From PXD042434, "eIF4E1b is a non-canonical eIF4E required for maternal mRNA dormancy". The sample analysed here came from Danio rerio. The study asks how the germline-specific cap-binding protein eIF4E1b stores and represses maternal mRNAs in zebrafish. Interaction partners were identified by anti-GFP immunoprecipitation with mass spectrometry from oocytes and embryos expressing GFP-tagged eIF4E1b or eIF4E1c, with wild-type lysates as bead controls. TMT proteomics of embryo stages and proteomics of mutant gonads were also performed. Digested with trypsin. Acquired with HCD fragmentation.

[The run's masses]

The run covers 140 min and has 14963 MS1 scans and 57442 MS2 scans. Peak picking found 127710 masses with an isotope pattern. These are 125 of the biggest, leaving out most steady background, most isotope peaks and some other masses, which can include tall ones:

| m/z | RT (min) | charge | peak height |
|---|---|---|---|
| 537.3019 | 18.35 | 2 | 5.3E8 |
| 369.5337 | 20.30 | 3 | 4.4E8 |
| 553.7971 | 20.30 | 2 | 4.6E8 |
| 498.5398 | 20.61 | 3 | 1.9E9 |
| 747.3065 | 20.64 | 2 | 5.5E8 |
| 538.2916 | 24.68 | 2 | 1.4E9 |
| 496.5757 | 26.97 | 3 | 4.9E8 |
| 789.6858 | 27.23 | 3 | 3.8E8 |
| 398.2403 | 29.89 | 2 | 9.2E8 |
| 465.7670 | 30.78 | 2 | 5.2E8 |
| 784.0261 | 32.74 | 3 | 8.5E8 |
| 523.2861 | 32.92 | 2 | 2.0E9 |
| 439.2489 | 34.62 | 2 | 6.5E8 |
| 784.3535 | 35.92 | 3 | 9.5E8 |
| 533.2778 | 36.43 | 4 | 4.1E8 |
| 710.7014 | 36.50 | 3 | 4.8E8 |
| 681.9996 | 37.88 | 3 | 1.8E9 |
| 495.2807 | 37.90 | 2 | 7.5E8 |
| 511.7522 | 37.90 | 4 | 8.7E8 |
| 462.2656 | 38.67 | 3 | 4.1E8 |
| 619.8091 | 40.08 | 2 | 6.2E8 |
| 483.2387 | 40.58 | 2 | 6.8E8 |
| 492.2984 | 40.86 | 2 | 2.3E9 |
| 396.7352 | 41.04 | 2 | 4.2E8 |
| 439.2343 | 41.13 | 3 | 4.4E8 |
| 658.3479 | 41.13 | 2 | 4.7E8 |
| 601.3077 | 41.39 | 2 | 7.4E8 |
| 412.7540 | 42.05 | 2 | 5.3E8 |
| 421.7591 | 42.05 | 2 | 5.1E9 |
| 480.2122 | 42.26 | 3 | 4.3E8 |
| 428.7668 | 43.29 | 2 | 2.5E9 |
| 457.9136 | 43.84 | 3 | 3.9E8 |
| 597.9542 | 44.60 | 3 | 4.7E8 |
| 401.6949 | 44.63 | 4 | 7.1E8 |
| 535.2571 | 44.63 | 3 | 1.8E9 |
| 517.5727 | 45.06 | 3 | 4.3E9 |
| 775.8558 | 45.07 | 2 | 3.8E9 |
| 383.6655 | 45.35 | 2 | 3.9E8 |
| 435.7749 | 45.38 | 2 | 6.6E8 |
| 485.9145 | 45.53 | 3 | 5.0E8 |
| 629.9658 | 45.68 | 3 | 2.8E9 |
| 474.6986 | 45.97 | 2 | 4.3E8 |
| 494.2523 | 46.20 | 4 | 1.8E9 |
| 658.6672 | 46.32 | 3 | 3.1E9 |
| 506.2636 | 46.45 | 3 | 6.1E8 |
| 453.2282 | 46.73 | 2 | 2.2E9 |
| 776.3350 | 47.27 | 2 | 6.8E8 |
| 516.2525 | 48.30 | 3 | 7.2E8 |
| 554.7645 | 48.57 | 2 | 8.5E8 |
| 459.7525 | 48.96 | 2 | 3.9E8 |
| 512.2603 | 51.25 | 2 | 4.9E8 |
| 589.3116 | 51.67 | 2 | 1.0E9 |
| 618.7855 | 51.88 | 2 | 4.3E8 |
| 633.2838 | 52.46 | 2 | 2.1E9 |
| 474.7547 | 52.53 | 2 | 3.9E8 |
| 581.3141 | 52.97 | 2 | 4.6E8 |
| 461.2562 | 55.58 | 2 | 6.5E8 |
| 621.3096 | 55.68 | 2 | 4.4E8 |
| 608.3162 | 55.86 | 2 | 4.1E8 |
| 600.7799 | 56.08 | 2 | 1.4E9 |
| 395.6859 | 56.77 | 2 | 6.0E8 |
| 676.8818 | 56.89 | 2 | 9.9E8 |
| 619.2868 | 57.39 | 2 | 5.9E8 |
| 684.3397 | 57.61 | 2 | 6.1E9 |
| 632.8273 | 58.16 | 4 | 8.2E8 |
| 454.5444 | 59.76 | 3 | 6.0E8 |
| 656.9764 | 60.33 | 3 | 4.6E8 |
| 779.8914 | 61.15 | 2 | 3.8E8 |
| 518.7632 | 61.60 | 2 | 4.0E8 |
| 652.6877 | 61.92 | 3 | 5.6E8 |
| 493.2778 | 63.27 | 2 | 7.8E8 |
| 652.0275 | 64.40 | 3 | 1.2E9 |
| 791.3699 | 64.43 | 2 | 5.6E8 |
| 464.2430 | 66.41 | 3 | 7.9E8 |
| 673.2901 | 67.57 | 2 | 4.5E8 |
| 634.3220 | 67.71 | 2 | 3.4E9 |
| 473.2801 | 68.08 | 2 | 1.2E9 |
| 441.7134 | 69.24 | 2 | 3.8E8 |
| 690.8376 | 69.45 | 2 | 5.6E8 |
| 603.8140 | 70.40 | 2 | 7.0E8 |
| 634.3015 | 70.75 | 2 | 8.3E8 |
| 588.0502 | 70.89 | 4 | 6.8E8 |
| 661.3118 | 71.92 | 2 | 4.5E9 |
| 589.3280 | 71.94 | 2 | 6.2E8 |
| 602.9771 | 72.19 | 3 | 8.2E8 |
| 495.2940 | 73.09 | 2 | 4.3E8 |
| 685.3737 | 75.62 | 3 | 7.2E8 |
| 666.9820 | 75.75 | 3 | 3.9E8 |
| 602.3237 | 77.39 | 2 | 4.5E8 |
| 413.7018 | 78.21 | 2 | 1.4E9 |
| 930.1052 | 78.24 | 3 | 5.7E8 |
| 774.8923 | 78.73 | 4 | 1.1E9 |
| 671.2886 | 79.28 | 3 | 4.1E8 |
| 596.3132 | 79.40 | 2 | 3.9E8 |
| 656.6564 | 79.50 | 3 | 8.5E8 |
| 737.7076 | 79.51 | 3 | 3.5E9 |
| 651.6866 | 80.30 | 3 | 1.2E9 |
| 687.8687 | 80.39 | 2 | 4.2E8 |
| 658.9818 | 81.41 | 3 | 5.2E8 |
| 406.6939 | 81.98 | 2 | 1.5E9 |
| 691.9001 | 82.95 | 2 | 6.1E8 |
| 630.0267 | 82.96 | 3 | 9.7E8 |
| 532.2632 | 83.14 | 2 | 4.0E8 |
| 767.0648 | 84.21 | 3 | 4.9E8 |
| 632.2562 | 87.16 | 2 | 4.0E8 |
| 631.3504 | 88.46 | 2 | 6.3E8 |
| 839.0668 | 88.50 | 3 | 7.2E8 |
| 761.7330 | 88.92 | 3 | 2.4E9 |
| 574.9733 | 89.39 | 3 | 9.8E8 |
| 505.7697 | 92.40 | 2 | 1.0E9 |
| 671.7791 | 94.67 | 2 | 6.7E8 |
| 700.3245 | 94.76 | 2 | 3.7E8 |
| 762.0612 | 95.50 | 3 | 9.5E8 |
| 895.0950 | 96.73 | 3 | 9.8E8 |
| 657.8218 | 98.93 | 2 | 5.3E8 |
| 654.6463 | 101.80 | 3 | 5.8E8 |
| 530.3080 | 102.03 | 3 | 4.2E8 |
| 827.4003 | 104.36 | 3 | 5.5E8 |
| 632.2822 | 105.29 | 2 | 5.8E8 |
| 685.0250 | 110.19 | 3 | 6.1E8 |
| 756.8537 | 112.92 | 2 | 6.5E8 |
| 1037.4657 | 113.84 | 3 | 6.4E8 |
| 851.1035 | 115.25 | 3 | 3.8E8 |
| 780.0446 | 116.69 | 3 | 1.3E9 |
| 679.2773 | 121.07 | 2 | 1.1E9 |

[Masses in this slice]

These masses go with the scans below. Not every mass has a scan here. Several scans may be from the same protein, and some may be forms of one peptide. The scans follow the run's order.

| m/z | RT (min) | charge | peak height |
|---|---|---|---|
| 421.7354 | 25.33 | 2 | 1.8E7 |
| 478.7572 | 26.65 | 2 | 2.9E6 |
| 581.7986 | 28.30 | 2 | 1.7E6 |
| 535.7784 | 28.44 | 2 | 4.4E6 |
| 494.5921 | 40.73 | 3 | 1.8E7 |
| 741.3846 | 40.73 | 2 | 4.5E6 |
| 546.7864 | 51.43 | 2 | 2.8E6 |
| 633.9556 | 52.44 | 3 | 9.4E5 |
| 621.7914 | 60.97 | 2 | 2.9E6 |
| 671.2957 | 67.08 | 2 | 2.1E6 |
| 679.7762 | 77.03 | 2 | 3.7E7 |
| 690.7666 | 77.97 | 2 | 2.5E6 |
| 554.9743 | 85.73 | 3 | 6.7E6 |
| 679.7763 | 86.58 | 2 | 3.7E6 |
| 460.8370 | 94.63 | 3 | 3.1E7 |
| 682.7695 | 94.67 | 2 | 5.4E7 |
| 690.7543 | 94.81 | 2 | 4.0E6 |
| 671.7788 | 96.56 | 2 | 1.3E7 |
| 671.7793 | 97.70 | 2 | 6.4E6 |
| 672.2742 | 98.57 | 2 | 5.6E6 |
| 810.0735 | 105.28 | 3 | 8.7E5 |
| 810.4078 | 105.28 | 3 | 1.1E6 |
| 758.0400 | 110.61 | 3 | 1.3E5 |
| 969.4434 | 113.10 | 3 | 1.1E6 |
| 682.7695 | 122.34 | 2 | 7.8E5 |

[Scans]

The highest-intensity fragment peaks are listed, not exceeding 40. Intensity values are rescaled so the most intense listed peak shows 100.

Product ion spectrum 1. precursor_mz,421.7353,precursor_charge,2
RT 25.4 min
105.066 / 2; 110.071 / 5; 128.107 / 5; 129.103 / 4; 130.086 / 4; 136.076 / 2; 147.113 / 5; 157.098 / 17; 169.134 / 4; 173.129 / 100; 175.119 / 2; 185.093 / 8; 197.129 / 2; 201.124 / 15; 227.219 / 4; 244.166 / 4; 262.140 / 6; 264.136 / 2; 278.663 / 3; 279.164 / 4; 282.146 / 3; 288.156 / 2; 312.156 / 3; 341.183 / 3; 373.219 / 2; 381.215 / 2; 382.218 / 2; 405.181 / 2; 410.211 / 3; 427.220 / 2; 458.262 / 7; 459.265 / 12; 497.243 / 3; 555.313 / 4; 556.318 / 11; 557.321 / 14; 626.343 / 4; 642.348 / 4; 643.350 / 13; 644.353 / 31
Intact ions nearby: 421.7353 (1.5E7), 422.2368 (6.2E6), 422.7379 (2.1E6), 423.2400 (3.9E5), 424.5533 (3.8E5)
Ranking:
1. SISPPVDK (confidence 0.98)
From: Eukaryotic translation initiation factor 4E-binding protein 1 (eif4ebp1, Q6PFS8)
Peak assignments: 129.103 (y1-H2O), 130.086 (y1-NH3), 147.113 (y1), 157.098 (int SP-CO), 169.134 (int PV-CO), 173.129 (a2), 185.093 (int SP), 197.129 (int PV), 201.124 (b2), 262.140 (y2), 264.136 (int SPP-H2O), 282.146 (int SPP), 288.156 (b3), 312.156 (int PVD), 381.215 (int SPPV), 458.262 (y4), 555.313 (y5), 642.348 (y6)

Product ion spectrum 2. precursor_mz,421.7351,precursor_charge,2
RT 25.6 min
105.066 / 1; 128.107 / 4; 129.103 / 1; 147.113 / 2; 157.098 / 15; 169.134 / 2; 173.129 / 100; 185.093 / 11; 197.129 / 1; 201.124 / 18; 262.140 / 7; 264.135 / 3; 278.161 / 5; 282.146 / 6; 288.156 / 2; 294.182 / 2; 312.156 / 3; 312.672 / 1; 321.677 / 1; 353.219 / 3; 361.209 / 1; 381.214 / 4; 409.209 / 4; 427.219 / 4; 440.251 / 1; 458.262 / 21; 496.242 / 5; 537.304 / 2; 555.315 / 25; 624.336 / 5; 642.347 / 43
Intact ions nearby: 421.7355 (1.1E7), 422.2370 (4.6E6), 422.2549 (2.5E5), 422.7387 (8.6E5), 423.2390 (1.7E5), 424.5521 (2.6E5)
The same precursor as scan 1 and at about the same time. Shared peaks include that scan's b2, b3, y1, y2, y4, y5 and y6.
Ranking:
1. SISPPVDK (confidence 0.99)
From: Eukaryotic translation initiation factor 4E-binding protein 1 (eif4ebp1, Q6PFS8)
Peak assignments: 129.103 (y1-H2O), 147.113 (y1), 157.098 (int SP-CO), 169.134 (int PV-CO), 173.129 (a2), 185.093 (int SP), 197.129 (int PV), 201.124 (b2), 262.140 (y2), 264.135 (int SPP-H2O), 278.161 (y5^2), 282.146 (int SPP), 288.156 (b3), 294.182 (int PPV), 312.156 (int PVD), 312.672 (y6-H2O^2), 321.677 (y6^2), 361.209 (y3), 381.214 (int SPPV), 409.209 (int PPVD), 440.251 (y4-H2O), 458.262 (y4), 537.304 (y5-H2O), 555.315 (y5), 624.336 (y6-H2O), 642.347 (y6)

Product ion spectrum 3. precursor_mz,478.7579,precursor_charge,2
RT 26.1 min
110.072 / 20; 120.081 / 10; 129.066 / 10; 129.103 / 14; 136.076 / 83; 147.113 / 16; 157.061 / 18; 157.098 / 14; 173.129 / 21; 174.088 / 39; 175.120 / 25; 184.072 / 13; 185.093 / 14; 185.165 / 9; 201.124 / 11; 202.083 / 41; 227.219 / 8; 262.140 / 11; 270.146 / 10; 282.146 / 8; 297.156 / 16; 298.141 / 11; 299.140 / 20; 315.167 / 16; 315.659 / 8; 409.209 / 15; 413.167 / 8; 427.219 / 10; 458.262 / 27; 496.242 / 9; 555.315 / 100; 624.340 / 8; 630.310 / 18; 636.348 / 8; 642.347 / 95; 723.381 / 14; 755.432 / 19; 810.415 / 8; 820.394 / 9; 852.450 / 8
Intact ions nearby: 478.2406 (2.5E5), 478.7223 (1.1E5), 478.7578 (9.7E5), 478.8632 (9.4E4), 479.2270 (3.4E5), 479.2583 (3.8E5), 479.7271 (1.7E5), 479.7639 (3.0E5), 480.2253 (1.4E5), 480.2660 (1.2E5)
Compared with scan 1, the neutral mass is about 114.05 Da heavier. Recurring here: scan 1's y1, y2, y4, y5 and y6. Shifted by that mass: scan 1's b2 to 315.167 (b3 here).
Ranking:
1. NSISPPVDK (confidence 0.99)
From: Eukaryotic translation initiation factor 4E-binding protein 1 (eif4ebp1, Q6PFS8)
Peak assignments: 129.103 (y1-H2O), 147.113 (y1), 157.098 (int SP-CO), 173.129 (int SI-CO), 174.088 (a2), 184.072 (b2-H2O), 185.093 (int SP), 201.124 (int SI), 202.083 (b2), 262.140 (y2), 282.146 (int SPP), 297.156 (b3-H2O), 298.141 (b3-NH3), 315.167 (b3), 409.209 (int PPVD), 458.262 (y4), 555.315 (y5), 624.340 (y6-H2O), 642.347 (y6), 755.432 (y7)

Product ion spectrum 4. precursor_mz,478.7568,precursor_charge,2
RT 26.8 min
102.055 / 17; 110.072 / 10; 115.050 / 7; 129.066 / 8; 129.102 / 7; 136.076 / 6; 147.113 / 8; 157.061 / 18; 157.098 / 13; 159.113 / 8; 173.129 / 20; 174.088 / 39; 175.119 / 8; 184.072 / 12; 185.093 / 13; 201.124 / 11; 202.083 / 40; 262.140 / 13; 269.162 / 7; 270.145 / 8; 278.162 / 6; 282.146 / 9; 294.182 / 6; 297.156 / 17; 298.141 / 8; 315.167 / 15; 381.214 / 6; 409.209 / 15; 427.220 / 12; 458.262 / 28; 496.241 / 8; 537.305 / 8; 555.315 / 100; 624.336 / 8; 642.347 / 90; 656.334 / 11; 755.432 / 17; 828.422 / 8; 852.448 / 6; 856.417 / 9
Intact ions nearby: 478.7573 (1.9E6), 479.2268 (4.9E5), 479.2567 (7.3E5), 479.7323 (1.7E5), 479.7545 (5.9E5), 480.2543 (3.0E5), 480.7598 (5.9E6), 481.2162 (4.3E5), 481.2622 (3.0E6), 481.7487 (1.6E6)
The same precursor as scan 3. The peaks in common include that scan's b2, b3, y1, y2, y4, y5, y6 and y7.
Ranking:
1. NSISPPVDK (confidence 0.99)
From: Eukaryotic translation initiation factor 4E-binding protein 1 (eif4ebp1, Q6PFS8)
Peak assignments: 129.102 (y1-H2O), 147.113 (y1), 157.098 (int SP-CO), 173.129 (int SI-CO), 174.088 (a2), 184.072 (b2-H2O), 185.093 (int SP), 201.124 (int SI), 202.083 (b2), 262.140 (y2), 278.162 (y5^2), 282.146 (int SPP), 294.182 (int PPV), 297.156 (b3-H2O), 298.141 (b3-NH3), 315.167 (b3), 381.214 (int SPPV), 409.209 (int PPVD), 458.262 (y4), 537.305 (y5-H2O), 555.315 (y5), 624.336 (y6-H2O), 642.347 (y6), 755.432 (y7)

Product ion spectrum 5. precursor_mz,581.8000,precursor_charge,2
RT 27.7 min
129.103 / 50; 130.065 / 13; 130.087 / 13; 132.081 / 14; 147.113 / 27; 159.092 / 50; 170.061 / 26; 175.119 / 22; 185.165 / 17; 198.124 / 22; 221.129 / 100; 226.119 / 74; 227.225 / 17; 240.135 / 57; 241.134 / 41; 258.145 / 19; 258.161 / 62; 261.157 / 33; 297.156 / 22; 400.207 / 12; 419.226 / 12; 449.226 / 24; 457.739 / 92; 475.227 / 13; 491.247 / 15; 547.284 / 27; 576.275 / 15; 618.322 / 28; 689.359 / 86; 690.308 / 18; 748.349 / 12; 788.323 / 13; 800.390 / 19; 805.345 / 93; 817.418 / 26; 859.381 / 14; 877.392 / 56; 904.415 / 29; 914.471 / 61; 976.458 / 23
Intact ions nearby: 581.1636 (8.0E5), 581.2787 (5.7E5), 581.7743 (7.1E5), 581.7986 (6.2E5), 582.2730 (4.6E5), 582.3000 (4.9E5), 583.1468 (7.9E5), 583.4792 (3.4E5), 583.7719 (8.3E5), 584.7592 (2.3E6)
Ranking:
1. TFPQAAGASANK (confidence 0.99)
From: Acyl-protein thioesterase 2 isoform X1 (lypla2, A0AC58HXN1)
Peak assignments: 129.103 (y1-H2O), 130.087 (y1-NH3), 147.113 (y1), 198.124 (int PQ-CO), 221.129 (a2), 226.119 (int PQ), 261.157 (y2), 297.156 (int PQA), 400.207 (y9-H2O^2), 419.226 (y4), 449.226 (y10-NH3^2), 457.739 (y10^2), 547.284 (y6), 618.322 (y7), 689.359 (y8), 800.390 (y9-NH3), 817.418 (y9), 914.471 (y10)
Probably co-isolated: WVEEQTENK (2+), giving 491.247 (y4), 748.349 (y6), 877.392 (y7), 976.458 (y8)

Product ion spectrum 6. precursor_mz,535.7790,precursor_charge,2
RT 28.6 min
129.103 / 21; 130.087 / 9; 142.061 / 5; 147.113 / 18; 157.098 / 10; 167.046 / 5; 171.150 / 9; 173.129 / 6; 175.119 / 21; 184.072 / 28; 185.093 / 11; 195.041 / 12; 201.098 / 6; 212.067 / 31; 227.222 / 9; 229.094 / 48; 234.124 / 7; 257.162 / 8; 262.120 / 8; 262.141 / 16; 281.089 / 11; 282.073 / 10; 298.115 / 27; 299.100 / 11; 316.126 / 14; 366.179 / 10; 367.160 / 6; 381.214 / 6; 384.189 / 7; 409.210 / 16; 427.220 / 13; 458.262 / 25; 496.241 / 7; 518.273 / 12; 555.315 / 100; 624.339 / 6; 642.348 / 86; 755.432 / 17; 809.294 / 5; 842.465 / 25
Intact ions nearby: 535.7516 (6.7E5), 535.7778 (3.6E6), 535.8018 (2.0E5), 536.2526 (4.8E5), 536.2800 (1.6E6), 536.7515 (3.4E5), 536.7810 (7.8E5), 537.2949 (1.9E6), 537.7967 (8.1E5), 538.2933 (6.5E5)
Against scan 3, this peptide measures about 114.04 Da heavier. Recurring here: that scan's y1, y2, y4, y5, y6 and y7. Shifted by that mass: that scan's b2 to 316.126 (b3 here).
Ranking:
1. NNSISPPVDK (confidence 0.99)
From: Eukaryotic translation initiation factor 4E-binding protein 1 (eif4ebp1, Q6PFS8)
Peak assignments: 129.103 (y1-H2O), 130.087 (y1-NH3), 147.113 (y1), 157.098 (int SP-CO), 185.093 (int SP), 201.098 (a2), 212.067 (b2-NH3), 229.094 (b2), 262.141 (y2), 298.115 (b3-H2O), 299.100 (b3-NH3), 316.126 (b3), 381.214 (int SPPV), 409.210 (int PPVD), 458.262 (y4), 555.315 (y5), 624.339 (y6-H2O), 642.348 (y6), 755.432 (y7), 842.465 (y8)

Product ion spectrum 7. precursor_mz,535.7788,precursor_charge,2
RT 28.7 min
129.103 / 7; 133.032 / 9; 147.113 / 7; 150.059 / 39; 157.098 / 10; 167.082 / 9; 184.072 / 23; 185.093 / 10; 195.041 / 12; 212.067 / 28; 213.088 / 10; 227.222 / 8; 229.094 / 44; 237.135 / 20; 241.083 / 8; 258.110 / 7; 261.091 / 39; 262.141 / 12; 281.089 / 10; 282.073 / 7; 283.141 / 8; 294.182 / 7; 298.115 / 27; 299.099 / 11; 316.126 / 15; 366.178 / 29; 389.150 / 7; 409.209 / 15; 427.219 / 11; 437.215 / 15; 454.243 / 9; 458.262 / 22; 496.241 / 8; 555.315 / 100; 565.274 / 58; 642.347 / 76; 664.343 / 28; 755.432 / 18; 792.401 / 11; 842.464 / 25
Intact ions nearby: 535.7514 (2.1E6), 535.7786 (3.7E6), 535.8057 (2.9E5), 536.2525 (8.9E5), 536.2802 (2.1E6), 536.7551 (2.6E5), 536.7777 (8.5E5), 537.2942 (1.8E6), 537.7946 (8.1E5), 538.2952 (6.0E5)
The same precursor as scan 6 and at about the same time. Recurring here: scan 6's b3, y1, y2, y4, y5, y6, y7 and y8.
Ranking:
1. NNSISPPVDK (confidence 0.99)
From: Eukaryotic translation initiation factor 4E-binding protein 1 (eif4ebp1, Q6PFS8)
Peak assignments: 129.103 (y1-H2O), 147.113 (y1), 157.098 (int SP-CO), 167.082 (int SP-H2O), 185.093 (int SP), 212.067 (b2-NH3), 229.094 (b2), 262.141 (y2), 294.182 (int PPV), 298.115 (b3-H2O), 299.099 (b3-NH3), 316.126 (b3), 409.209 (int PPVD), 458.262 (y4), 555.315 (y5), 642.347 (y6), 755.432 (y7), 842.464 (y8)

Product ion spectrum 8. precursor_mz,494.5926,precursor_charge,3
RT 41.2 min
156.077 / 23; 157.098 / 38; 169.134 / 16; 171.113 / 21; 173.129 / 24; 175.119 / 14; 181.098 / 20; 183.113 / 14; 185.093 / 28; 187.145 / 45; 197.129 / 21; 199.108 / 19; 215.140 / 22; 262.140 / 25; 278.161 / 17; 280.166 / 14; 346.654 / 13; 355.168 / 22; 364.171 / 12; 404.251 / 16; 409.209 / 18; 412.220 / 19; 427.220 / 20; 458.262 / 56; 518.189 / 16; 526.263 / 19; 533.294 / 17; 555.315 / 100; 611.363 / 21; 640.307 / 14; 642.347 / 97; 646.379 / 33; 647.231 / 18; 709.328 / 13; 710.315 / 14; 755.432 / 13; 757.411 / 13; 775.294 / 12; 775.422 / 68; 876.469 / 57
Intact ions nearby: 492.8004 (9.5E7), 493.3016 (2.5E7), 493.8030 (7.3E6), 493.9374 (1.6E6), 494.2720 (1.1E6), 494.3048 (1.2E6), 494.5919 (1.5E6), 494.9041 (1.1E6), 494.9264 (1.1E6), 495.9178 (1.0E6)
Against scan 6, this peptide measures about 411.21 Da heavier. The peaks in common include scan 6's y2, y4, y5, y6 and y7. Moved by the same mass: that scan's b2 to 640.307 (b6 here).
Ranking:
1. PTVNNNSISPPVDK (confidence 0.99)
From: Eukaryotic translation initiation factor 4E-binding protein 1 (eif4ebp1, Q6PFS8)
Peak assignments: 157.098 (int SP-CO), 169.134 (int PV-CO), 171.113 (a2), 181.098 (b2-H2O), 185.093 (int SP), 197.129 (int PV), 199.108 (b2), 262.140 (y2), 278.161 (y5^2), 280.166 (b3-H2O), 409.209 (int PPVD), 412.220 (b4), 458.262 (y4), 526.263 (b5), 555.315 (y5), 640.307 (b6), 642.347 (y6), 709.328 (b7-H2O), 710.315 (b7-NH3), 755.432 (y7)

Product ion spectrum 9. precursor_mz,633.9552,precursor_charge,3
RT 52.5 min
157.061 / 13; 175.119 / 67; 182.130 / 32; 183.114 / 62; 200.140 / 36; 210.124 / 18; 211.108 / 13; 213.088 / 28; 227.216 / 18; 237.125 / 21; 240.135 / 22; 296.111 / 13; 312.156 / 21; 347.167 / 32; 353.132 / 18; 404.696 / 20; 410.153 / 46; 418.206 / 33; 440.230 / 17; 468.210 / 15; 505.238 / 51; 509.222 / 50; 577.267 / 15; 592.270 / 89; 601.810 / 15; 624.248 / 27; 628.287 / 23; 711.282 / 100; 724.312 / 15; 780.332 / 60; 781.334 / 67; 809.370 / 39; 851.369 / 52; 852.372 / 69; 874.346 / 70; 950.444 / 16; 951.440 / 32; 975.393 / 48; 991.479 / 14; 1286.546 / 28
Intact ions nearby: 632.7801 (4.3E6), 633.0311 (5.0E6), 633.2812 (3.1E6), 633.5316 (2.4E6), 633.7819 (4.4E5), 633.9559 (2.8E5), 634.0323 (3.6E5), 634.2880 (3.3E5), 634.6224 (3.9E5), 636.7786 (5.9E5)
Ranking: unknown

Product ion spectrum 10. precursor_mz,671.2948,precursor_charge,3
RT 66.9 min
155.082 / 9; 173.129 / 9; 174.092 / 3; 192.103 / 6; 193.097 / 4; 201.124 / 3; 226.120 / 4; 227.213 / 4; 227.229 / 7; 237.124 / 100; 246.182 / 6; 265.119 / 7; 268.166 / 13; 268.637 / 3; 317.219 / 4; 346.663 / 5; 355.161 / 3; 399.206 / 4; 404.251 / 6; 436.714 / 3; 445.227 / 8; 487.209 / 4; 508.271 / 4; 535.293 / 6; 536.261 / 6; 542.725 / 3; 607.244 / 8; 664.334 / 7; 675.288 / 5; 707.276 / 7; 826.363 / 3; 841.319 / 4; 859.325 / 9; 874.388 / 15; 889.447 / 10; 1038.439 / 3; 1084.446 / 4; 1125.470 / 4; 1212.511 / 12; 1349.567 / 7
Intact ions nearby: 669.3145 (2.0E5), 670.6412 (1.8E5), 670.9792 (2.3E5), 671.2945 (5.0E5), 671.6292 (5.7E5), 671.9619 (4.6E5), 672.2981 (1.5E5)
Ranking:
1. TYPGLMHSSC[+45.9877]PQEMSAVK (confidence 0.90)
From: Acyl-protein thioesterase 2 isoform X1 (lypla2, A0AC58HXN1)
Peak assignments: 155.082 (int PG), 226.120 (int PQ), 237.124 (a2), 246.182 (y2), 265.119 (b2), 268.166 (int PGL), 317.219 (y3), 355.161 (int PQE), 399.206 (int PGLM), 404.251 (y4), 436.714 (y8-NH3^2), 445.227 (y8^2), 535.293 (y5), 664.334 (y6), 675.288 (y12^2), 874.388 (y16^2), 889.447 (y8), 1038.439 (y9), 1125.470 (y10), 1212.511 (y11), 1349.567 (y12)

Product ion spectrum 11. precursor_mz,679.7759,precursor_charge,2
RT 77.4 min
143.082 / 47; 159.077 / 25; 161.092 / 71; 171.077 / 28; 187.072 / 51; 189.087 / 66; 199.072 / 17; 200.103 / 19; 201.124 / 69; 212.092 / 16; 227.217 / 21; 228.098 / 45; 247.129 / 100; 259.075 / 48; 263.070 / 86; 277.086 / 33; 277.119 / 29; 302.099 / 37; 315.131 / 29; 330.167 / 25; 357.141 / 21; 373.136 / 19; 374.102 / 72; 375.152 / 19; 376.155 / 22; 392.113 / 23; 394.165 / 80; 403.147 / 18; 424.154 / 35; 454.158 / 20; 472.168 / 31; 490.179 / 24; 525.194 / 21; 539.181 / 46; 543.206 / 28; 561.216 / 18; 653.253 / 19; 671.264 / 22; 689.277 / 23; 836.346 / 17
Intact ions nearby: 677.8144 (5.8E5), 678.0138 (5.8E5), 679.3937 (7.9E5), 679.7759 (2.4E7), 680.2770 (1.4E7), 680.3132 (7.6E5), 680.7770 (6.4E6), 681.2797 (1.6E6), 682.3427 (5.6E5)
Ranking:
1. STGEDAQFEM(ox)DI (confidence 0.99)
From: Eukaryotic translation initiation factor 4E-binding protein 1 (eif4ebp1, Q6PFS8)
Peak assignments: 159.077 (int TG), 161.092 (a2), 171.077 (b2-H2O), 187.072 (int GE), 189.087 (b2), 200.103 (int AQ), 228.098 (b3-H2O), 247.129 (y2), 259.075 (int EM(ox)-H2O), 263.070 (int M(ox)D), 277.086 (int EM(ox)), 277.119 (int FE), 302.099 (int GED), 315.131 (int DAQ), 330.167 (y3-CH4SO), 357.141 (b4-H2O), 373.136 (int GEDA), 374.102 (int EM(ox)D-H2O), 375.152 (b4), 376.155 (y3-H2O), 392.113 (int EM(ox)D), 394.165 (y3), 403.147 (int TGED), 424.154 (int FEM(ox)), 472.168 (b5-H2O), 490.179 (b5), 539.181 (int FEM(ox)D), 543.206 (b6-H2O), 561.216 (b6), 671.264 (prec-NH3^2), 689.277 (b7), 836.346 (b8)

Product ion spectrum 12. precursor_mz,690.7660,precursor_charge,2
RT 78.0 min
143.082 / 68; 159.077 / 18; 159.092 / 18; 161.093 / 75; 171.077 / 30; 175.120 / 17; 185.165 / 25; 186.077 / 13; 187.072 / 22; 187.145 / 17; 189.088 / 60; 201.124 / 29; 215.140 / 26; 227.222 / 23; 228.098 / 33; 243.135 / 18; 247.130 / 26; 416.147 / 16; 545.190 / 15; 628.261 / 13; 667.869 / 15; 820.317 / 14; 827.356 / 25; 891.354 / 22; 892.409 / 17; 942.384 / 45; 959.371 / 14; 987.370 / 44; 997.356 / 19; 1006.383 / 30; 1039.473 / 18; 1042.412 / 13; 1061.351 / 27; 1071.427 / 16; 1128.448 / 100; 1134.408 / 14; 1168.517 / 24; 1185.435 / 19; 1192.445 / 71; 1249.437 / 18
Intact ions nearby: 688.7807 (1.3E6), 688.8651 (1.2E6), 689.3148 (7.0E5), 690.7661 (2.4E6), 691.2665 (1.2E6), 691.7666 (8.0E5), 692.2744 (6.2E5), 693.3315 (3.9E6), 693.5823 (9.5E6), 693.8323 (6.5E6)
Ranking:
1. STGEDAQFEM(ox)DI with a sodium ion in place of a proton (+21.982 Da); the site is not settled (confidence 0.90)
From: Eukaryotic translation initiation factor 4E-binding protein 1 (eif4ebp1, Q6PFS8)
Peak assignments: 159.077 (int TG), 161.093 (a2), 171.077 (b2-H2O), 187.072 (int GE), 189.088 (b2), 228.098 (b3-H2O), 247.130 (y2), 545.190 (y4), 628.261 (y5-CH4SO), 820.317 (y6), 827.356 (y7-CH4SO), 891.354 (y7), 942.384 (y8-CH4SO), 959.371 (a9), 987.370 (b9), 1006.383 (y8), 1071.427 (y9-CH4SO), 1128.448 (y10-CH4SO), 1134.408 (b10), 1185.435 (b11-CH4SO), 1192.445 (y10), 1249.437 (b11)

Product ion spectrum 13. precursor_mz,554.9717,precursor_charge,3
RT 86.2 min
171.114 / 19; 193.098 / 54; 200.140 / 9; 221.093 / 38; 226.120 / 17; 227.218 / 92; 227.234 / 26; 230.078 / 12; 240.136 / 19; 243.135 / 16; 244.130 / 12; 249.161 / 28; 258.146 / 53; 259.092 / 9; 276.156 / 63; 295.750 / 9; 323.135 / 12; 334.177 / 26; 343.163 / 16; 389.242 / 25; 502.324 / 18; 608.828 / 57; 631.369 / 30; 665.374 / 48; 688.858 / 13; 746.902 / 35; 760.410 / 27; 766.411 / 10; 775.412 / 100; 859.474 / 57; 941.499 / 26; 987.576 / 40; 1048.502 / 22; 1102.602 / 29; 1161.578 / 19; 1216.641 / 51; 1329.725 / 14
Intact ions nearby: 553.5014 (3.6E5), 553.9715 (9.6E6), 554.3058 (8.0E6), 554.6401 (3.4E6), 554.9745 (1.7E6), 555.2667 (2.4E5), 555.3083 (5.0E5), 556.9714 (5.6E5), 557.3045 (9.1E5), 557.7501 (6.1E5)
Ranking:
1. IGYLNDKVEELLEK (confidence 0.99)
From: Cytosolic 5'-nucleotidase 3 (nt5c3, Q7SYN4)
Peak assignments: 171.114 (b2), 193.098 (int GY-CO), 221.093 (int GY), 230.078 (int ND), 243.135 (int EL), 244.130 (int DK), 258.146 (y2-H2O), 259.092 (int EE), 276.156 (y2), 334.177 (b3), 343.163 (int LND), 389.242 (y3), 502.324 (y4), 608.828 (y10^2), 631.369 (y5), 665.374 (y11^2), 746.902 (y12^2), 760.410 (y6), 766.411 (y13-H2O^2), 775.412 (y13^2), 859.474 (y7), 987.576 (y8), 1102.602 (y9), 1161.578 (b10), 1216.641 (y10), 1329.725 (y11)

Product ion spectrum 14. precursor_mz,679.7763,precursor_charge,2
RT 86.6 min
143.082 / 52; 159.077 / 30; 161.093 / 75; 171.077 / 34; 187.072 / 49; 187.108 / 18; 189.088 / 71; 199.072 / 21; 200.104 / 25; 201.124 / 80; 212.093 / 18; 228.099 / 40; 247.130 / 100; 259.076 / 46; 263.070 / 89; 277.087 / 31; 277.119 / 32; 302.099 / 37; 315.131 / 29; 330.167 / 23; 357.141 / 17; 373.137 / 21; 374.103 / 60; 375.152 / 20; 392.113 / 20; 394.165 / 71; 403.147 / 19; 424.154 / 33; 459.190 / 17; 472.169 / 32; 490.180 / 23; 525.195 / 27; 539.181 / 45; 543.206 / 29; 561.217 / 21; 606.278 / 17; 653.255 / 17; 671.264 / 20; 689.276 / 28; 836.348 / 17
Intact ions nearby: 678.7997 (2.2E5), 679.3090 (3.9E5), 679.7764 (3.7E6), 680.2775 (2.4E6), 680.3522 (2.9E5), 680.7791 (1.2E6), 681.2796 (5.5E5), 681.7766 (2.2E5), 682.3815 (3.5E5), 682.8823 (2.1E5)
The same precursor as scan 11, but 9 min later. The peaks in common include that scan's b2, b4, b5, b6, b7, b8, y2 and y3.
Ranking:
1. STGEDAQFEM(ox)DI (confidence 0.99)
From: Eukaryotic translation initiation factor 4E-binding protein 1 (eif4ebp1, Q6PFS8)
Peak assignments: 159.077 (int TG), 161.093 (a2), 171.077 (b2-H2O), 187.072 (int GE), 189.088 (b2), 200.104 (int AQ), 228.099 (b3-H2O), 247.130 (y2), 259.076 (int EM(ox)-H2O), 263.070 (int M(ox)D), 277.087 (int EM(ox)), 277.119 (int FE), 302.099 (int GED), 315.131 (int DAQ), 330.167 (y3-CH4SO), 357.141 (b4-H2O), 373.137 (int GEDA), 374.103 (int EM(ox)D-H2O), 375.152 (b4), 392.113 (int EM(ox)D), 394.165 (y3), 403.147 (int TGED), 424.154 (int FEM(ox)), 472.169 (b5-H2O), 490.180 (b5), 539.181 (int FEM(ox)D), 543.206 (b6-H2O), 561.217 (b6), 606.278 (y5-CH4SO), 671.264 (prec-NH3^2), 689.276 (b7), 836.348 (b8)

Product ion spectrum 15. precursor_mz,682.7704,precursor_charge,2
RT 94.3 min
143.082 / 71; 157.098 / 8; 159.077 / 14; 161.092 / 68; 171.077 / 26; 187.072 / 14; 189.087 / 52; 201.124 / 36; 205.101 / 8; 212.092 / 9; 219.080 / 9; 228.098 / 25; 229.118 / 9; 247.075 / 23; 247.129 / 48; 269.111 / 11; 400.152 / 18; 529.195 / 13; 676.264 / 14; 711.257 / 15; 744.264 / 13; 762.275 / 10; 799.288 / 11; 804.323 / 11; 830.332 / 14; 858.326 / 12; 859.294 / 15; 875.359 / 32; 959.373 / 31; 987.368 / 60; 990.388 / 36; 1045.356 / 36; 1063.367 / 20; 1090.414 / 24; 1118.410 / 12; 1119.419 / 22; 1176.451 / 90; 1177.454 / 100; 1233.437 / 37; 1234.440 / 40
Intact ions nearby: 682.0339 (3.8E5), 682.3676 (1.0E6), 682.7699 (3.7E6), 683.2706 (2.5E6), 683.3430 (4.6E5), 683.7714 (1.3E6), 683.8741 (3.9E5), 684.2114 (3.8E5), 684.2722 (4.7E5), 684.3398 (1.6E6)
Compared with scan 12, this peptide measures about 15.99 Da lighter. The peaks in common include that scan's b2, b9 and y2. Moved by the same mass: scan 12's b10 to 1118.410, b11 to 1233.437, y4 to 529.195, y6 to 804.323, y7 to 875.359.
Ranking:
1. STGEDAQFEMDI plus a sodium ion in place of a proton (+21.982 Da), site not determined (confidence 0.90)
From: Eukaryotic translation initiation factor 4E-binding protein 1 (eif4ebp1, Q6PFS8)
Peak assignments: 159.077 (int TG), 161.092 (a2), 171.077 (b2-H2O), 187.072 (int GE), 189.087 (b2), 219.080 (int MD-CO), 228.098 (b3-H2O), 229.118 (y2-H2O), 247.075 (int MD), 247.129 (y2), 529.195 (y4), 676.264 (y5), 804.323 (y6), 858.326 (y7-NH3), 875.359 (y7), 959.373 (a9), 987.368 (b9), 990.388 (y8), 1090.414 (a10), 1118.410 (b10), 1176.451 (y10), 1177.454 (y10 isotope), 1233.437 (b11), 1234.440 (b11 isotope)

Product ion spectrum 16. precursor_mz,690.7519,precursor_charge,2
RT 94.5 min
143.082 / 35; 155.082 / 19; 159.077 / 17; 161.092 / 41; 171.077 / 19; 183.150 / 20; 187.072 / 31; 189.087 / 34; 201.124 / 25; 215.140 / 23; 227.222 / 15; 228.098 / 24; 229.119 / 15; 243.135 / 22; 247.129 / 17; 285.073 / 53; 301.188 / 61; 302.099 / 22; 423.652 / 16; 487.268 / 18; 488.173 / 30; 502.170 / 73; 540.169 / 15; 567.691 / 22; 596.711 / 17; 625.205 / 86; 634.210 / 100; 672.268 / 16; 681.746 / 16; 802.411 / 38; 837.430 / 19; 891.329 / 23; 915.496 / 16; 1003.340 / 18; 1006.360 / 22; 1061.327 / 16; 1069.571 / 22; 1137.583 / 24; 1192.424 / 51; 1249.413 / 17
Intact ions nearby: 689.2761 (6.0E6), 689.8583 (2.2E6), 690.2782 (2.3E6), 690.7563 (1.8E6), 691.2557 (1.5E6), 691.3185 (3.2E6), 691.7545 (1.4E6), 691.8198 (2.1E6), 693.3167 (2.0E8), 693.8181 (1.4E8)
Compared with scan 15, the neutral mass is about 15.96 Da heavier. Shared peaks include that scan's b2 and y2. Shifted by that mass: that scan's b9 to 1003.340, b11 to 1249.413, y7 to 891.329, y8 to 1006.360, y10 to 1192.424.
Ranking:
1. STGEDAQFEMDI with a calcium ion in place of two protons (+37.947 Da); the site is not settled (confidence 0.90)
From: Eukaryotic translation initiation factor 4E-binding protein 1 (eif4ebp1, Q6PFS8)
Peak assignments: 161.092 (a2), 171.077 (b2-H2O), 189.087 (b2), 228.098 (b3-H2O), 229.119 (y2-H2O), 247.129 (y2), 302.099 (int GED), 681.746 (prec-H2O^2), 891.329 (y7), 1003.340 (b9), 1006.360 (y8), 1192.424 (y10), 1249.413 (b11)

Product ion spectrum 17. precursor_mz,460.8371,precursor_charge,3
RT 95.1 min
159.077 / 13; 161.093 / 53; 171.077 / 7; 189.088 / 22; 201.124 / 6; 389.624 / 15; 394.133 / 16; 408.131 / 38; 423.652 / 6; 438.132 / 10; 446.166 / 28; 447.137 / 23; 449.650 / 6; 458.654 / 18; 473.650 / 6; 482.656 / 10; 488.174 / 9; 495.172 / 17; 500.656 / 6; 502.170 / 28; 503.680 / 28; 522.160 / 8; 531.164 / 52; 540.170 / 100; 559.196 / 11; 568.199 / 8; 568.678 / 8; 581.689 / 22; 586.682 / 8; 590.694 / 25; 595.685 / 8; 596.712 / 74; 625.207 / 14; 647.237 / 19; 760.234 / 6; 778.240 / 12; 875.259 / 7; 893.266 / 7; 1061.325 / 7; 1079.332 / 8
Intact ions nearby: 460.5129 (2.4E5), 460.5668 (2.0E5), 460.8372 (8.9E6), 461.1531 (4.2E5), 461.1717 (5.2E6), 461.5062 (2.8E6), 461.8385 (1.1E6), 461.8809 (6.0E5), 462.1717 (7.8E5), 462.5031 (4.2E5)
Ranking:
1. STGEDAQFEMDI with a calcium ion in place of two protons (+37.947 Da); the site is not settled (confidence 0.40)
2. another sequence or form (confidence 0.60)
From: Eukaryotic translation initiation factor 4E-binding protein 1 (eif4ebp1, Q6PFS8), if the peptide is right
Peak assignments: 161.093 (a2), 171.077 (b2-H2O), 189.088 (b2)

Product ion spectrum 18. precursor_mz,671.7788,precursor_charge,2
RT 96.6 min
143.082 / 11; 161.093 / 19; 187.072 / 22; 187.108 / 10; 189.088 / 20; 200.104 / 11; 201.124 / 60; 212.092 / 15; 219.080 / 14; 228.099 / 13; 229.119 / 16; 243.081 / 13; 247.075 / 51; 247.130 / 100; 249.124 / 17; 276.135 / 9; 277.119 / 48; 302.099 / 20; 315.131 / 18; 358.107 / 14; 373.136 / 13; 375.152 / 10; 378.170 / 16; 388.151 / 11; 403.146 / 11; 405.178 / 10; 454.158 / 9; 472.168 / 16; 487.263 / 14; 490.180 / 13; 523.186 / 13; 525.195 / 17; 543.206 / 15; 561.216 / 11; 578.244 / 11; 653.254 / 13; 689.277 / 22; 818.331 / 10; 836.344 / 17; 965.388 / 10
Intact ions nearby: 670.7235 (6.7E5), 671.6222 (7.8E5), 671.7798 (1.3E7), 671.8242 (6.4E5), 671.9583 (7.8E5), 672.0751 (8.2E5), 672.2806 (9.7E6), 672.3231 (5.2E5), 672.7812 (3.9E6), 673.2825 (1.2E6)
Relative to scan 11, this peptide measures about 15.99 Da lighter. Shared peaks include scan 11's b2, b4, b5, b6, b7, b8 and y2. Moved by the same mass: scan 11's y3 to 378.170.
Ranking:
1. STGEDAQFEMDI (confidence 0.99)
From: Eukaryotic translation initiation factor 4E-binding protein 1 (eif4ebp1, Q6PFS8)
Peak assignments: 161.093 (a2), 187.072 (int GE), 189.088 (b2), 200.104 (int AQ), 219.080 (int MD-CO), 228.099 (b3-H2O), 229.119 (y2-H2O), 247.075 (int MD), 247.130 (y2), 249.124 (int FE-CO), 276.135 (int QF), 277.119 (int FE), 302.099 (int GED), 315.131 (int DAQ), 373.136 (int GEDA), 375.152 (b4), 378.170 (y3), 403.146 (int TGED), 405.178 (int QFE), 472.168 (b5-H2O), 490.180 (b5), 523.186 (int FEMD), 543.206 (b6-H2O), 561.216 (b6), 689.277 (b7), 818.331 (b8-H2O), 836.344 (b8), 965.388 (b9)

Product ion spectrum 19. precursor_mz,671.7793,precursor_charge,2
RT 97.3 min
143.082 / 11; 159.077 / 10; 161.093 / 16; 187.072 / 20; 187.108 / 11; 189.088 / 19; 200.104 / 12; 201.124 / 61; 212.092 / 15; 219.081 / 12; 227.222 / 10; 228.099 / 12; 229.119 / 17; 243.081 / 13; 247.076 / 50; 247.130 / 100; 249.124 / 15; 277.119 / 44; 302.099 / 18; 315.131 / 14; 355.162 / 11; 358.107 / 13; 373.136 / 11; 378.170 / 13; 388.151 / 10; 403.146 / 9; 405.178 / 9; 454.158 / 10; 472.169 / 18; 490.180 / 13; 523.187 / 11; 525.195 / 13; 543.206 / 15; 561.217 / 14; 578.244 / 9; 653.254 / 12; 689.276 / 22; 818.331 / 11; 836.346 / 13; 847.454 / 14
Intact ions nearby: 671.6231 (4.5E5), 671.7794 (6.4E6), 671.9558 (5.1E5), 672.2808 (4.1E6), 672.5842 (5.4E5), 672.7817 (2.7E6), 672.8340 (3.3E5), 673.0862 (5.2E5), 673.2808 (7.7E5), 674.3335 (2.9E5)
Same precursor as scan 18. Shared peaks include scan 18's b2, b5, b6, b7, b8, y2 and y3.
Ranking:
1. STGEDAQFEMDI (confidence 0.99)
From: Eukaryotic translation initiation factor 4E-binding protein 1 (eif4ebp1, Q6PFS8)
Peak assignments: 161.093 (a2), 189.088 (b2), 228.099 (b3-H2O), 229.119 (y2-H2O), 247.130 (y2), 302.099 (int GED), 315.131 (int DAQ), 373.136 (int GEDA), 378.170 (y3), 403.146 (int TGED), 405.178 (int QFE), 472.169 (b5-H2O), 490.180 (b5), 523.187 (int FEMD), 543.206 (b6-H2O), 561.217 (b6), 689.276 (b7), 818.331 (b8-H2O), 836.346 (b8)

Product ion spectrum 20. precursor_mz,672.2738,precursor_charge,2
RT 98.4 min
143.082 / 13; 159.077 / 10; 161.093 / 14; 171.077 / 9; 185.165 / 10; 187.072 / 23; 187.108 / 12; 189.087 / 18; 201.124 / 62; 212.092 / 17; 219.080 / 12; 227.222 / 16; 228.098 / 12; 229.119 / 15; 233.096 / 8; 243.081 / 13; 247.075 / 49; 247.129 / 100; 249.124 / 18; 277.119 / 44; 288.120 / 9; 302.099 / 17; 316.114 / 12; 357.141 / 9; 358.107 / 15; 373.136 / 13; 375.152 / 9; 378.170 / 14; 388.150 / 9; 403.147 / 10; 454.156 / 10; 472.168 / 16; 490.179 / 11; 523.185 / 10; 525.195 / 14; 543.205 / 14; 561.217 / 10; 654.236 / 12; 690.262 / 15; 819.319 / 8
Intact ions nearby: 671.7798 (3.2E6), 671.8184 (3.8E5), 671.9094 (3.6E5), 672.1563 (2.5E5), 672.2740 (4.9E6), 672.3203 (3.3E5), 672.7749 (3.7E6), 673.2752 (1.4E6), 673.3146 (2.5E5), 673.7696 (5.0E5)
Compared with scan 19, the neutral mass is about 0.99 Da heavier. The peaks in common include that scan's b2, b5, b6, y2 and y3. Moved by the same mass: scan 19's b7 to 690.262.
Ranking:
1. STGEDAQ(deam)FEMDI (confidence 0.95)
From: Eukaryotic translation initiation factor 4E-binding protein 1 (eif4ebp1, Q6PFS8)
Peak assignments: 161.093 (a2), 171.077 (b2-H2O), 189.087 (b2), 228.098 (b3-H2O), 229.119 (y2-H2O), 247.129 (y2), 288.120 (int TGE), 302.099 (int GED), 316.114 (int EDA), 357.141 (b4-H2O), 373.136 (int GEDA), 375.152 (b4), 378.170 (y3), 403.147 (int TGED), 472.168 (b5-H2O), 490.179 (b5), 523.185 (int FEMD), 543.205 (b6-H2O), 561.217 (b6), 690.262 (b7), 819.319 (b8-H2O)

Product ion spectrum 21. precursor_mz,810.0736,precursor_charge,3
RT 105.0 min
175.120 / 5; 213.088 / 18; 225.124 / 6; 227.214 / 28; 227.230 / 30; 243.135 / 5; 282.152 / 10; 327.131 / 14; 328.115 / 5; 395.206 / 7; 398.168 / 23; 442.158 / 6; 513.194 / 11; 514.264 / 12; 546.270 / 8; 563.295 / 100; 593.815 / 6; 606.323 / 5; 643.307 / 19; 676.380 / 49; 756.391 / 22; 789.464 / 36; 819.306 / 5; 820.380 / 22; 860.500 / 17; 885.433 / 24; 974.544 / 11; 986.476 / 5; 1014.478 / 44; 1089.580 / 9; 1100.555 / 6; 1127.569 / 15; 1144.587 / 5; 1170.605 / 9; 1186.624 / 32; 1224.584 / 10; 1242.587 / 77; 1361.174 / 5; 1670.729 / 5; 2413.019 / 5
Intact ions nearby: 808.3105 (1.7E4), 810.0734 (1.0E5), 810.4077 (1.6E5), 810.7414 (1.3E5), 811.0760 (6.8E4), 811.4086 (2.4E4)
Ranking:
1. RLEDELEELDPDNALLPAGYR (confidence 0.99)
From: Tropomodulin-1 isoform X1 (tmod1, A0AC58JG80)
Peak assignments: 175.120 (y1), 213.088 (int DP), 225.124 (int LE-H2O), 243.135 (int LE), 282.152 (y5^2), 327.131 (int PDN), 328.115 (int DPD), 395.206 (y3), 398.168 (int PDNA), 442.158 (int DPDN), 514.264 (b4), 546.270 (y5-NH3), 563.295 (y5), 593.815 (y11^2), 643.307 (b5), 676.380 (y6), 756.391 (b6), 789.464 (y7), 820.380 (b14^2), 860.500 (y8), 885.433 (b7), 974.544 (y9), 986.476 (a8), 1014.478 (b8), 1089.580 (y10), 1127.569 (b9), 1186.624 (y11), 1224.584 (b10-H2O), 1242.587 (b10)

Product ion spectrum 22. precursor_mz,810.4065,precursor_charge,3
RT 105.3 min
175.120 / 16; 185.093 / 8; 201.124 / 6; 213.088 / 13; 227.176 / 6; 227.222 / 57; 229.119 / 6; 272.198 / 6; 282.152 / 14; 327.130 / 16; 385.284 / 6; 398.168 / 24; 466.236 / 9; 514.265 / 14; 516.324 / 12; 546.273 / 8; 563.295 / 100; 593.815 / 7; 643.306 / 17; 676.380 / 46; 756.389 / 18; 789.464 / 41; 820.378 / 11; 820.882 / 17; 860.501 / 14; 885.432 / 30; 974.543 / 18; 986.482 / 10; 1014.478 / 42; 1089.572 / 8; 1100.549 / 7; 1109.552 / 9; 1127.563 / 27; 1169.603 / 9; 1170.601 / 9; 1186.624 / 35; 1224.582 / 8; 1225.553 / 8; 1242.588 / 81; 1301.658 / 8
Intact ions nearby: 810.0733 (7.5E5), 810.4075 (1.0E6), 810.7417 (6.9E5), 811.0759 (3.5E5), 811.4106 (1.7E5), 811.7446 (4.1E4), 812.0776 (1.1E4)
Ranking:
1. RLEDELEELDPDNALLPAGYR picked at isotope +1 (confidence 0.99)
From: Tropomodulin-1 isoform X1 (tmod1, A0AC58JG80)
Peak assignments: 175.120 (y1), 185.093 (int DP-CO), 201.124 (int LD-CO), 213.088 (int DP), 227.176 (int LL), 229.119 (int LD), 282.152 (y5^2), 327.130 (int PDN), 398.168 (int PDNA), 514.265 (b4), 546.273 (y5-NH3), 563.295 (y5), 593.815 (y11^2), 643.306 (b5), 676.380 (y6), 756.389 (b6), 789.464 (y7), 820.378 (b14^2), 820.882 (b14^2 isotope), 860.501 (y8), 885.432 (b7), 974.543 (y9), 986.482 (a8), 1014.478 (b8), 1089.572 (y10), 1109.552 (b9-H2O), 1127.563 (b9), 1169.603 (y11-NH3), 1170.601 (y11-NH3 isotope), 1186.624 (y11), 1224.582 (b10-H2O), 1225.553 (b10-NH3), 1242.588 (b10), 1301.658 (y12)

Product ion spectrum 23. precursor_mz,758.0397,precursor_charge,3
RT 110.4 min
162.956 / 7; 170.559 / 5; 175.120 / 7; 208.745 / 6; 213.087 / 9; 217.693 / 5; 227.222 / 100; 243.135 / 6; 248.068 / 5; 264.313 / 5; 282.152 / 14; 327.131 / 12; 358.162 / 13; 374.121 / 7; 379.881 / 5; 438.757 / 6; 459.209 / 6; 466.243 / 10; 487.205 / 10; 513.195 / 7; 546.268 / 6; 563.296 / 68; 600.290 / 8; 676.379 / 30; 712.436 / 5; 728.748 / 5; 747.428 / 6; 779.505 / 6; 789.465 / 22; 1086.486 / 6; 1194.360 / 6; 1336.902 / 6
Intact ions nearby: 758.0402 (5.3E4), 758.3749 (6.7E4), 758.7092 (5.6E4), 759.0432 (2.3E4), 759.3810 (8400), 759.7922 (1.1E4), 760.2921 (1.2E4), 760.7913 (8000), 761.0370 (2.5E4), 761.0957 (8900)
Relative to scan 21, this peptide measures about 156.10 Da lighter. The peaks in common include that scan's y1, y5, y5^2, y6 and y7. Shifted by that mass: scan 21's b4 to 358.162 (b3 here), b5 to 487.205 (b4 here), b6 to 600.290 (b5 here), b10 to 1086.486 (b9 here).
Ranking:
1. LEDELEELDPDNALLPAGYR (confidence 0.99)
From: Tropomodulin-1 isoform X1 (tmod1, A0AC58JG80)
Peak assignments: 175.120 (y1), 213.087 (int DP), 243.135 (b2), 282.152 (y5^2), 327.131 (int PDN), 358.162 (b3), 374.121 (int EDE), 459.209 (a4), 466.243 (y4), 487.205 (b4), 546.268 (y5-NH3), 563.296 (y5), 600.290 (b5), 676.379 (y6), 789.465 (y7), 1086.486 (b9)

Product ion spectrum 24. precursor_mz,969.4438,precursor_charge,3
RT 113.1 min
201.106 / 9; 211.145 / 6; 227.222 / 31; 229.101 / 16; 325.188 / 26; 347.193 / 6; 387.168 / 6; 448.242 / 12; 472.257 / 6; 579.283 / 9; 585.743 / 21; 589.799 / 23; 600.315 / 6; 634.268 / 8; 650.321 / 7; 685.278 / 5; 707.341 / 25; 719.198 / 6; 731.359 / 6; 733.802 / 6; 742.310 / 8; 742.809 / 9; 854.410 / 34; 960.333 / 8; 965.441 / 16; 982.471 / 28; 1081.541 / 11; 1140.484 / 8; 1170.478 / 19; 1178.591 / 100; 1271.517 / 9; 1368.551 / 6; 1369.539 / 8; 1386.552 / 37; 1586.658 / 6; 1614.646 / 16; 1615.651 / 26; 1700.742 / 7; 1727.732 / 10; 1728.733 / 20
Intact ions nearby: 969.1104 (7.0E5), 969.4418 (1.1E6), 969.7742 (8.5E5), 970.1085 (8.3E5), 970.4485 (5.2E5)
Ranking:
1. DTPILQC[+45.9877]HGEMDPMIPVQFGAMTAEK picked at isotope +1 (confidence 0.90)
From: Acyl-protein thioesterase 2 isoform X1 (lypla2, A0AC58HXN1)
Peak assignments: 201.106 (int PM-CO), 211.145 (int PI), 229.101 (int PM), 325.188 (int PVQ), 347.193 (y3), 448.242 (y4), 472.257 (int PVQF), 579.283 (y5), 589.799 (y11^2), 600.315 (int PVQFGA), 650.321 (y6), 707.341 (y7), 742.310 (b13^2), 742.809 (b13^2 isotope), 854.410 (y8), 965.441 (y9-NH3), 982.471 (y9), 1081.541 (y10), 1140.484 (b10), 1178.591 (y11), 1271.517 (b11), 1368.551 (b12-H2O), 1386.552 (b12), 1586.658 (a14), 1614.646 (b14), 1615.651 (b14 isotope), 1727.732 (b15), 1728.733 (b15 isotope)

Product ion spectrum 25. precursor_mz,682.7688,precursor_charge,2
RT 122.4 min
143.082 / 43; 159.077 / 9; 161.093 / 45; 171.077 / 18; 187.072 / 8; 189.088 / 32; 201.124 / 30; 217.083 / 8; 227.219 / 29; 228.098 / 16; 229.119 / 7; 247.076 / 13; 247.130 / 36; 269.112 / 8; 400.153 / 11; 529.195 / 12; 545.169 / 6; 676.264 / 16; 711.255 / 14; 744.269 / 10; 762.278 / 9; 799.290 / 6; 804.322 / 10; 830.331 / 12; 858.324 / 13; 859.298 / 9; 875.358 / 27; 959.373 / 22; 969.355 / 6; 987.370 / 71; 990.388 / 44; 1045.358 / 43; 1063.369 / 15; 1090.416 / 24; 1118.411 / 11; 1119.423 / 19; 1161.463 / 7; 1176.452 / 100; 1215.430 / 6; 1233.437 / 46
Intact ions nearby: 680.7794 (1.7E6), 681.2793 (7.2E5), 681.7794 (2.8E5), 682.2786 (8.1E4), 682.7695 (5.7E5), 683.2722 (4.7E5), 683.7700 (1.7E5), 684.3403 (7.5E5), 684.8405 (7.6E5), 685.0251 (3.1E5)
Same precursor as scan 15, but 28 min later. Shared peaks include that scan's b11, y2, y4, y5, y6, y7, y8 and y10.
Ranking:
1. STGEDAQFEMDI with a sodium ion in place of a proton (+21.982 Da) (unlocalised) (confidence 0.90)
From: Eukaryotic translation initiation factor 4E-binding protein 1 (eif4ebp1, Q6PFS8)
Peak assignments: 159.077 (int TG), 161.093 (a2), 171.077 (b2-H2O), 187.072 (int GE), 189.088 (b2), 228.098 (b3-H2O), 229.119 (y2-H2O), 247.076 (int MD), 247.130 (y2), 529.195 (y4), 545.169 (int FE(na)MD), 676.264 (y5), 804.322 (y6), 875.358 (y7), 959.373 (a9), 969.355 (b9-H2O), 987.370 (b9), 990.388 (y8), 1090.416 (a10), 1118.411 (b10), 1119.423 (y9), 1176.452 (y10), 1215.430 (b11-H2O), 1233.437 (b11)

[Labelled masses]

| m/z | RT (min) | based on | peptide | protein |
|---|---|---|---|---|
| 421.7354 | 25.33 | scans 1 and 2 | SISPPVDK | eif4ebp1 |
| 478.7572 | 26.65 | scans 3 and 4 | NSISPPVDK | eif4ebp1 |
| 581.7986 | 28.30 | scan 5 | TFPQAAGASANK | lypla2 |
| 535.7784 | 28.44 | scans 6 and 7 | NNSISPPVDK | eif4ebp1 |
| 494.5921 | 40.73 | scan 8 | PTVNNNSISPPVDK | eif4ebp1 |
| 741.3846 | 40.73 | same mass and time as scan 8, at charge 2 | PTVNNNSISPPVDK | eif4ebp1 |
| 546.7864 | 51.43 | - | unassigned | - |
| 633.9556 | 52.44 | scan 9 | unassigned | - |
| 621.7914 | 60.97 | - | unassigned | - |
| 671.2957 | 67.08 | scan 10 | TYPGLMHSSC[+45.9877]PQEMSAVK | lypla2 |
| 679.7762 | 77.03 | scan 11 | STGEDAQFEM(ox)DI | eif4ebp1 |
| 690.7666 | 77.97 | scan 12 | STGEDAQFEM(ox)DI + a sodium ion in place of a proton (+21.982 Da) (site open) | eif4ebp1 |
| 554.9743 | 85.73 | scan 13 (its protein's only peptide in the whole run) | IGYLNDKVEELLEK | nt5c3 (rests on one peptide) |
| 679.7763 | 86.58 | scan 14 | STGEDAQFEM(ox)DI | eif4ebp1 |
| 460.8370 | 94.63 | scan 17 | STGEDAQFEMDI plus a calcium ion in place of two protons (+37.947 Da), site not determined (only a guess) | eif4ebp1, if the peptide is right |
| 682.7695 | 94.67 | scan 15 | STGEDAQFEMDI, carrying a sodium ion in place of a proton (+21.982 Da) at an undetermined site | eif4ebp1 |
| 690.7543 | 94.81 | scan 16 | STGEDAQFEMDI with a calcium ion in place of two protons (+37.947 Da) (unlocalised) | eif4ebp1 |
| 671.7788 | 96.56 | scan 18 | STGEDAQFEMDI | eif4ebp1 |
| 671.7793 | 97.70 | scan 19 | STGEDAQFEMDI | eif4ebp1 |
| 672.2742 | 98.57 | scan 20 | STGEDAQ(deam)FEMDI | eif4ebp1 |
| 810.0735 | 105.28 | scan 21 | RLEDELEELDPDNALLPAGYR | tmod1 |
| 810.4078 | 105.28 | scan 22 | RLEDELEELDPDNALLPAGYR picked at isotope +1 | tmod1 |
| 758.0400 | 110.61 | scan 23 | LEDELEELDPDNALLPAGYR | tmod1 |
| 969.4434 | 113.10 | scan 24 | DTPILQC[+45.9877]HGEMDPMIPVQFGAMTAEK picked at isotope +1 | lypla2 |
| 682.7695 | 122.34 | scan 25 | STGEDAQFEMDI with a sodium ion in place of a proton (+21.982 Da); the site is not settled | eif4ebp1 |

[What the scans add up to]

- Scans 1, 2, 3, 4, 6, 7, 8, 11, 12, 14, 15, 16, 18, 19, 20 and 25: 5 peptides of Eukaryotic translation initiation factor 4E-binding protein 1 (eif4ebp1, Q6PFS8). These scans cover residues 95-120 of its 120 residues. Scan 17 may belong here too.
- Scans 5, 10 and 24: 3 peptides of Acyl-protein thioesterase 2 isoform X1 (lypla2, A0AC58HXN1). These scans cover residues 154-191 and 205-222 of its 232 residues.
- Scans 21, 22 and 23: 2 peptides of Tropomodulin-1 isoform X1 (tmod1, A0AC58JG80). These scans cover residues 28-48 of its 378 residues.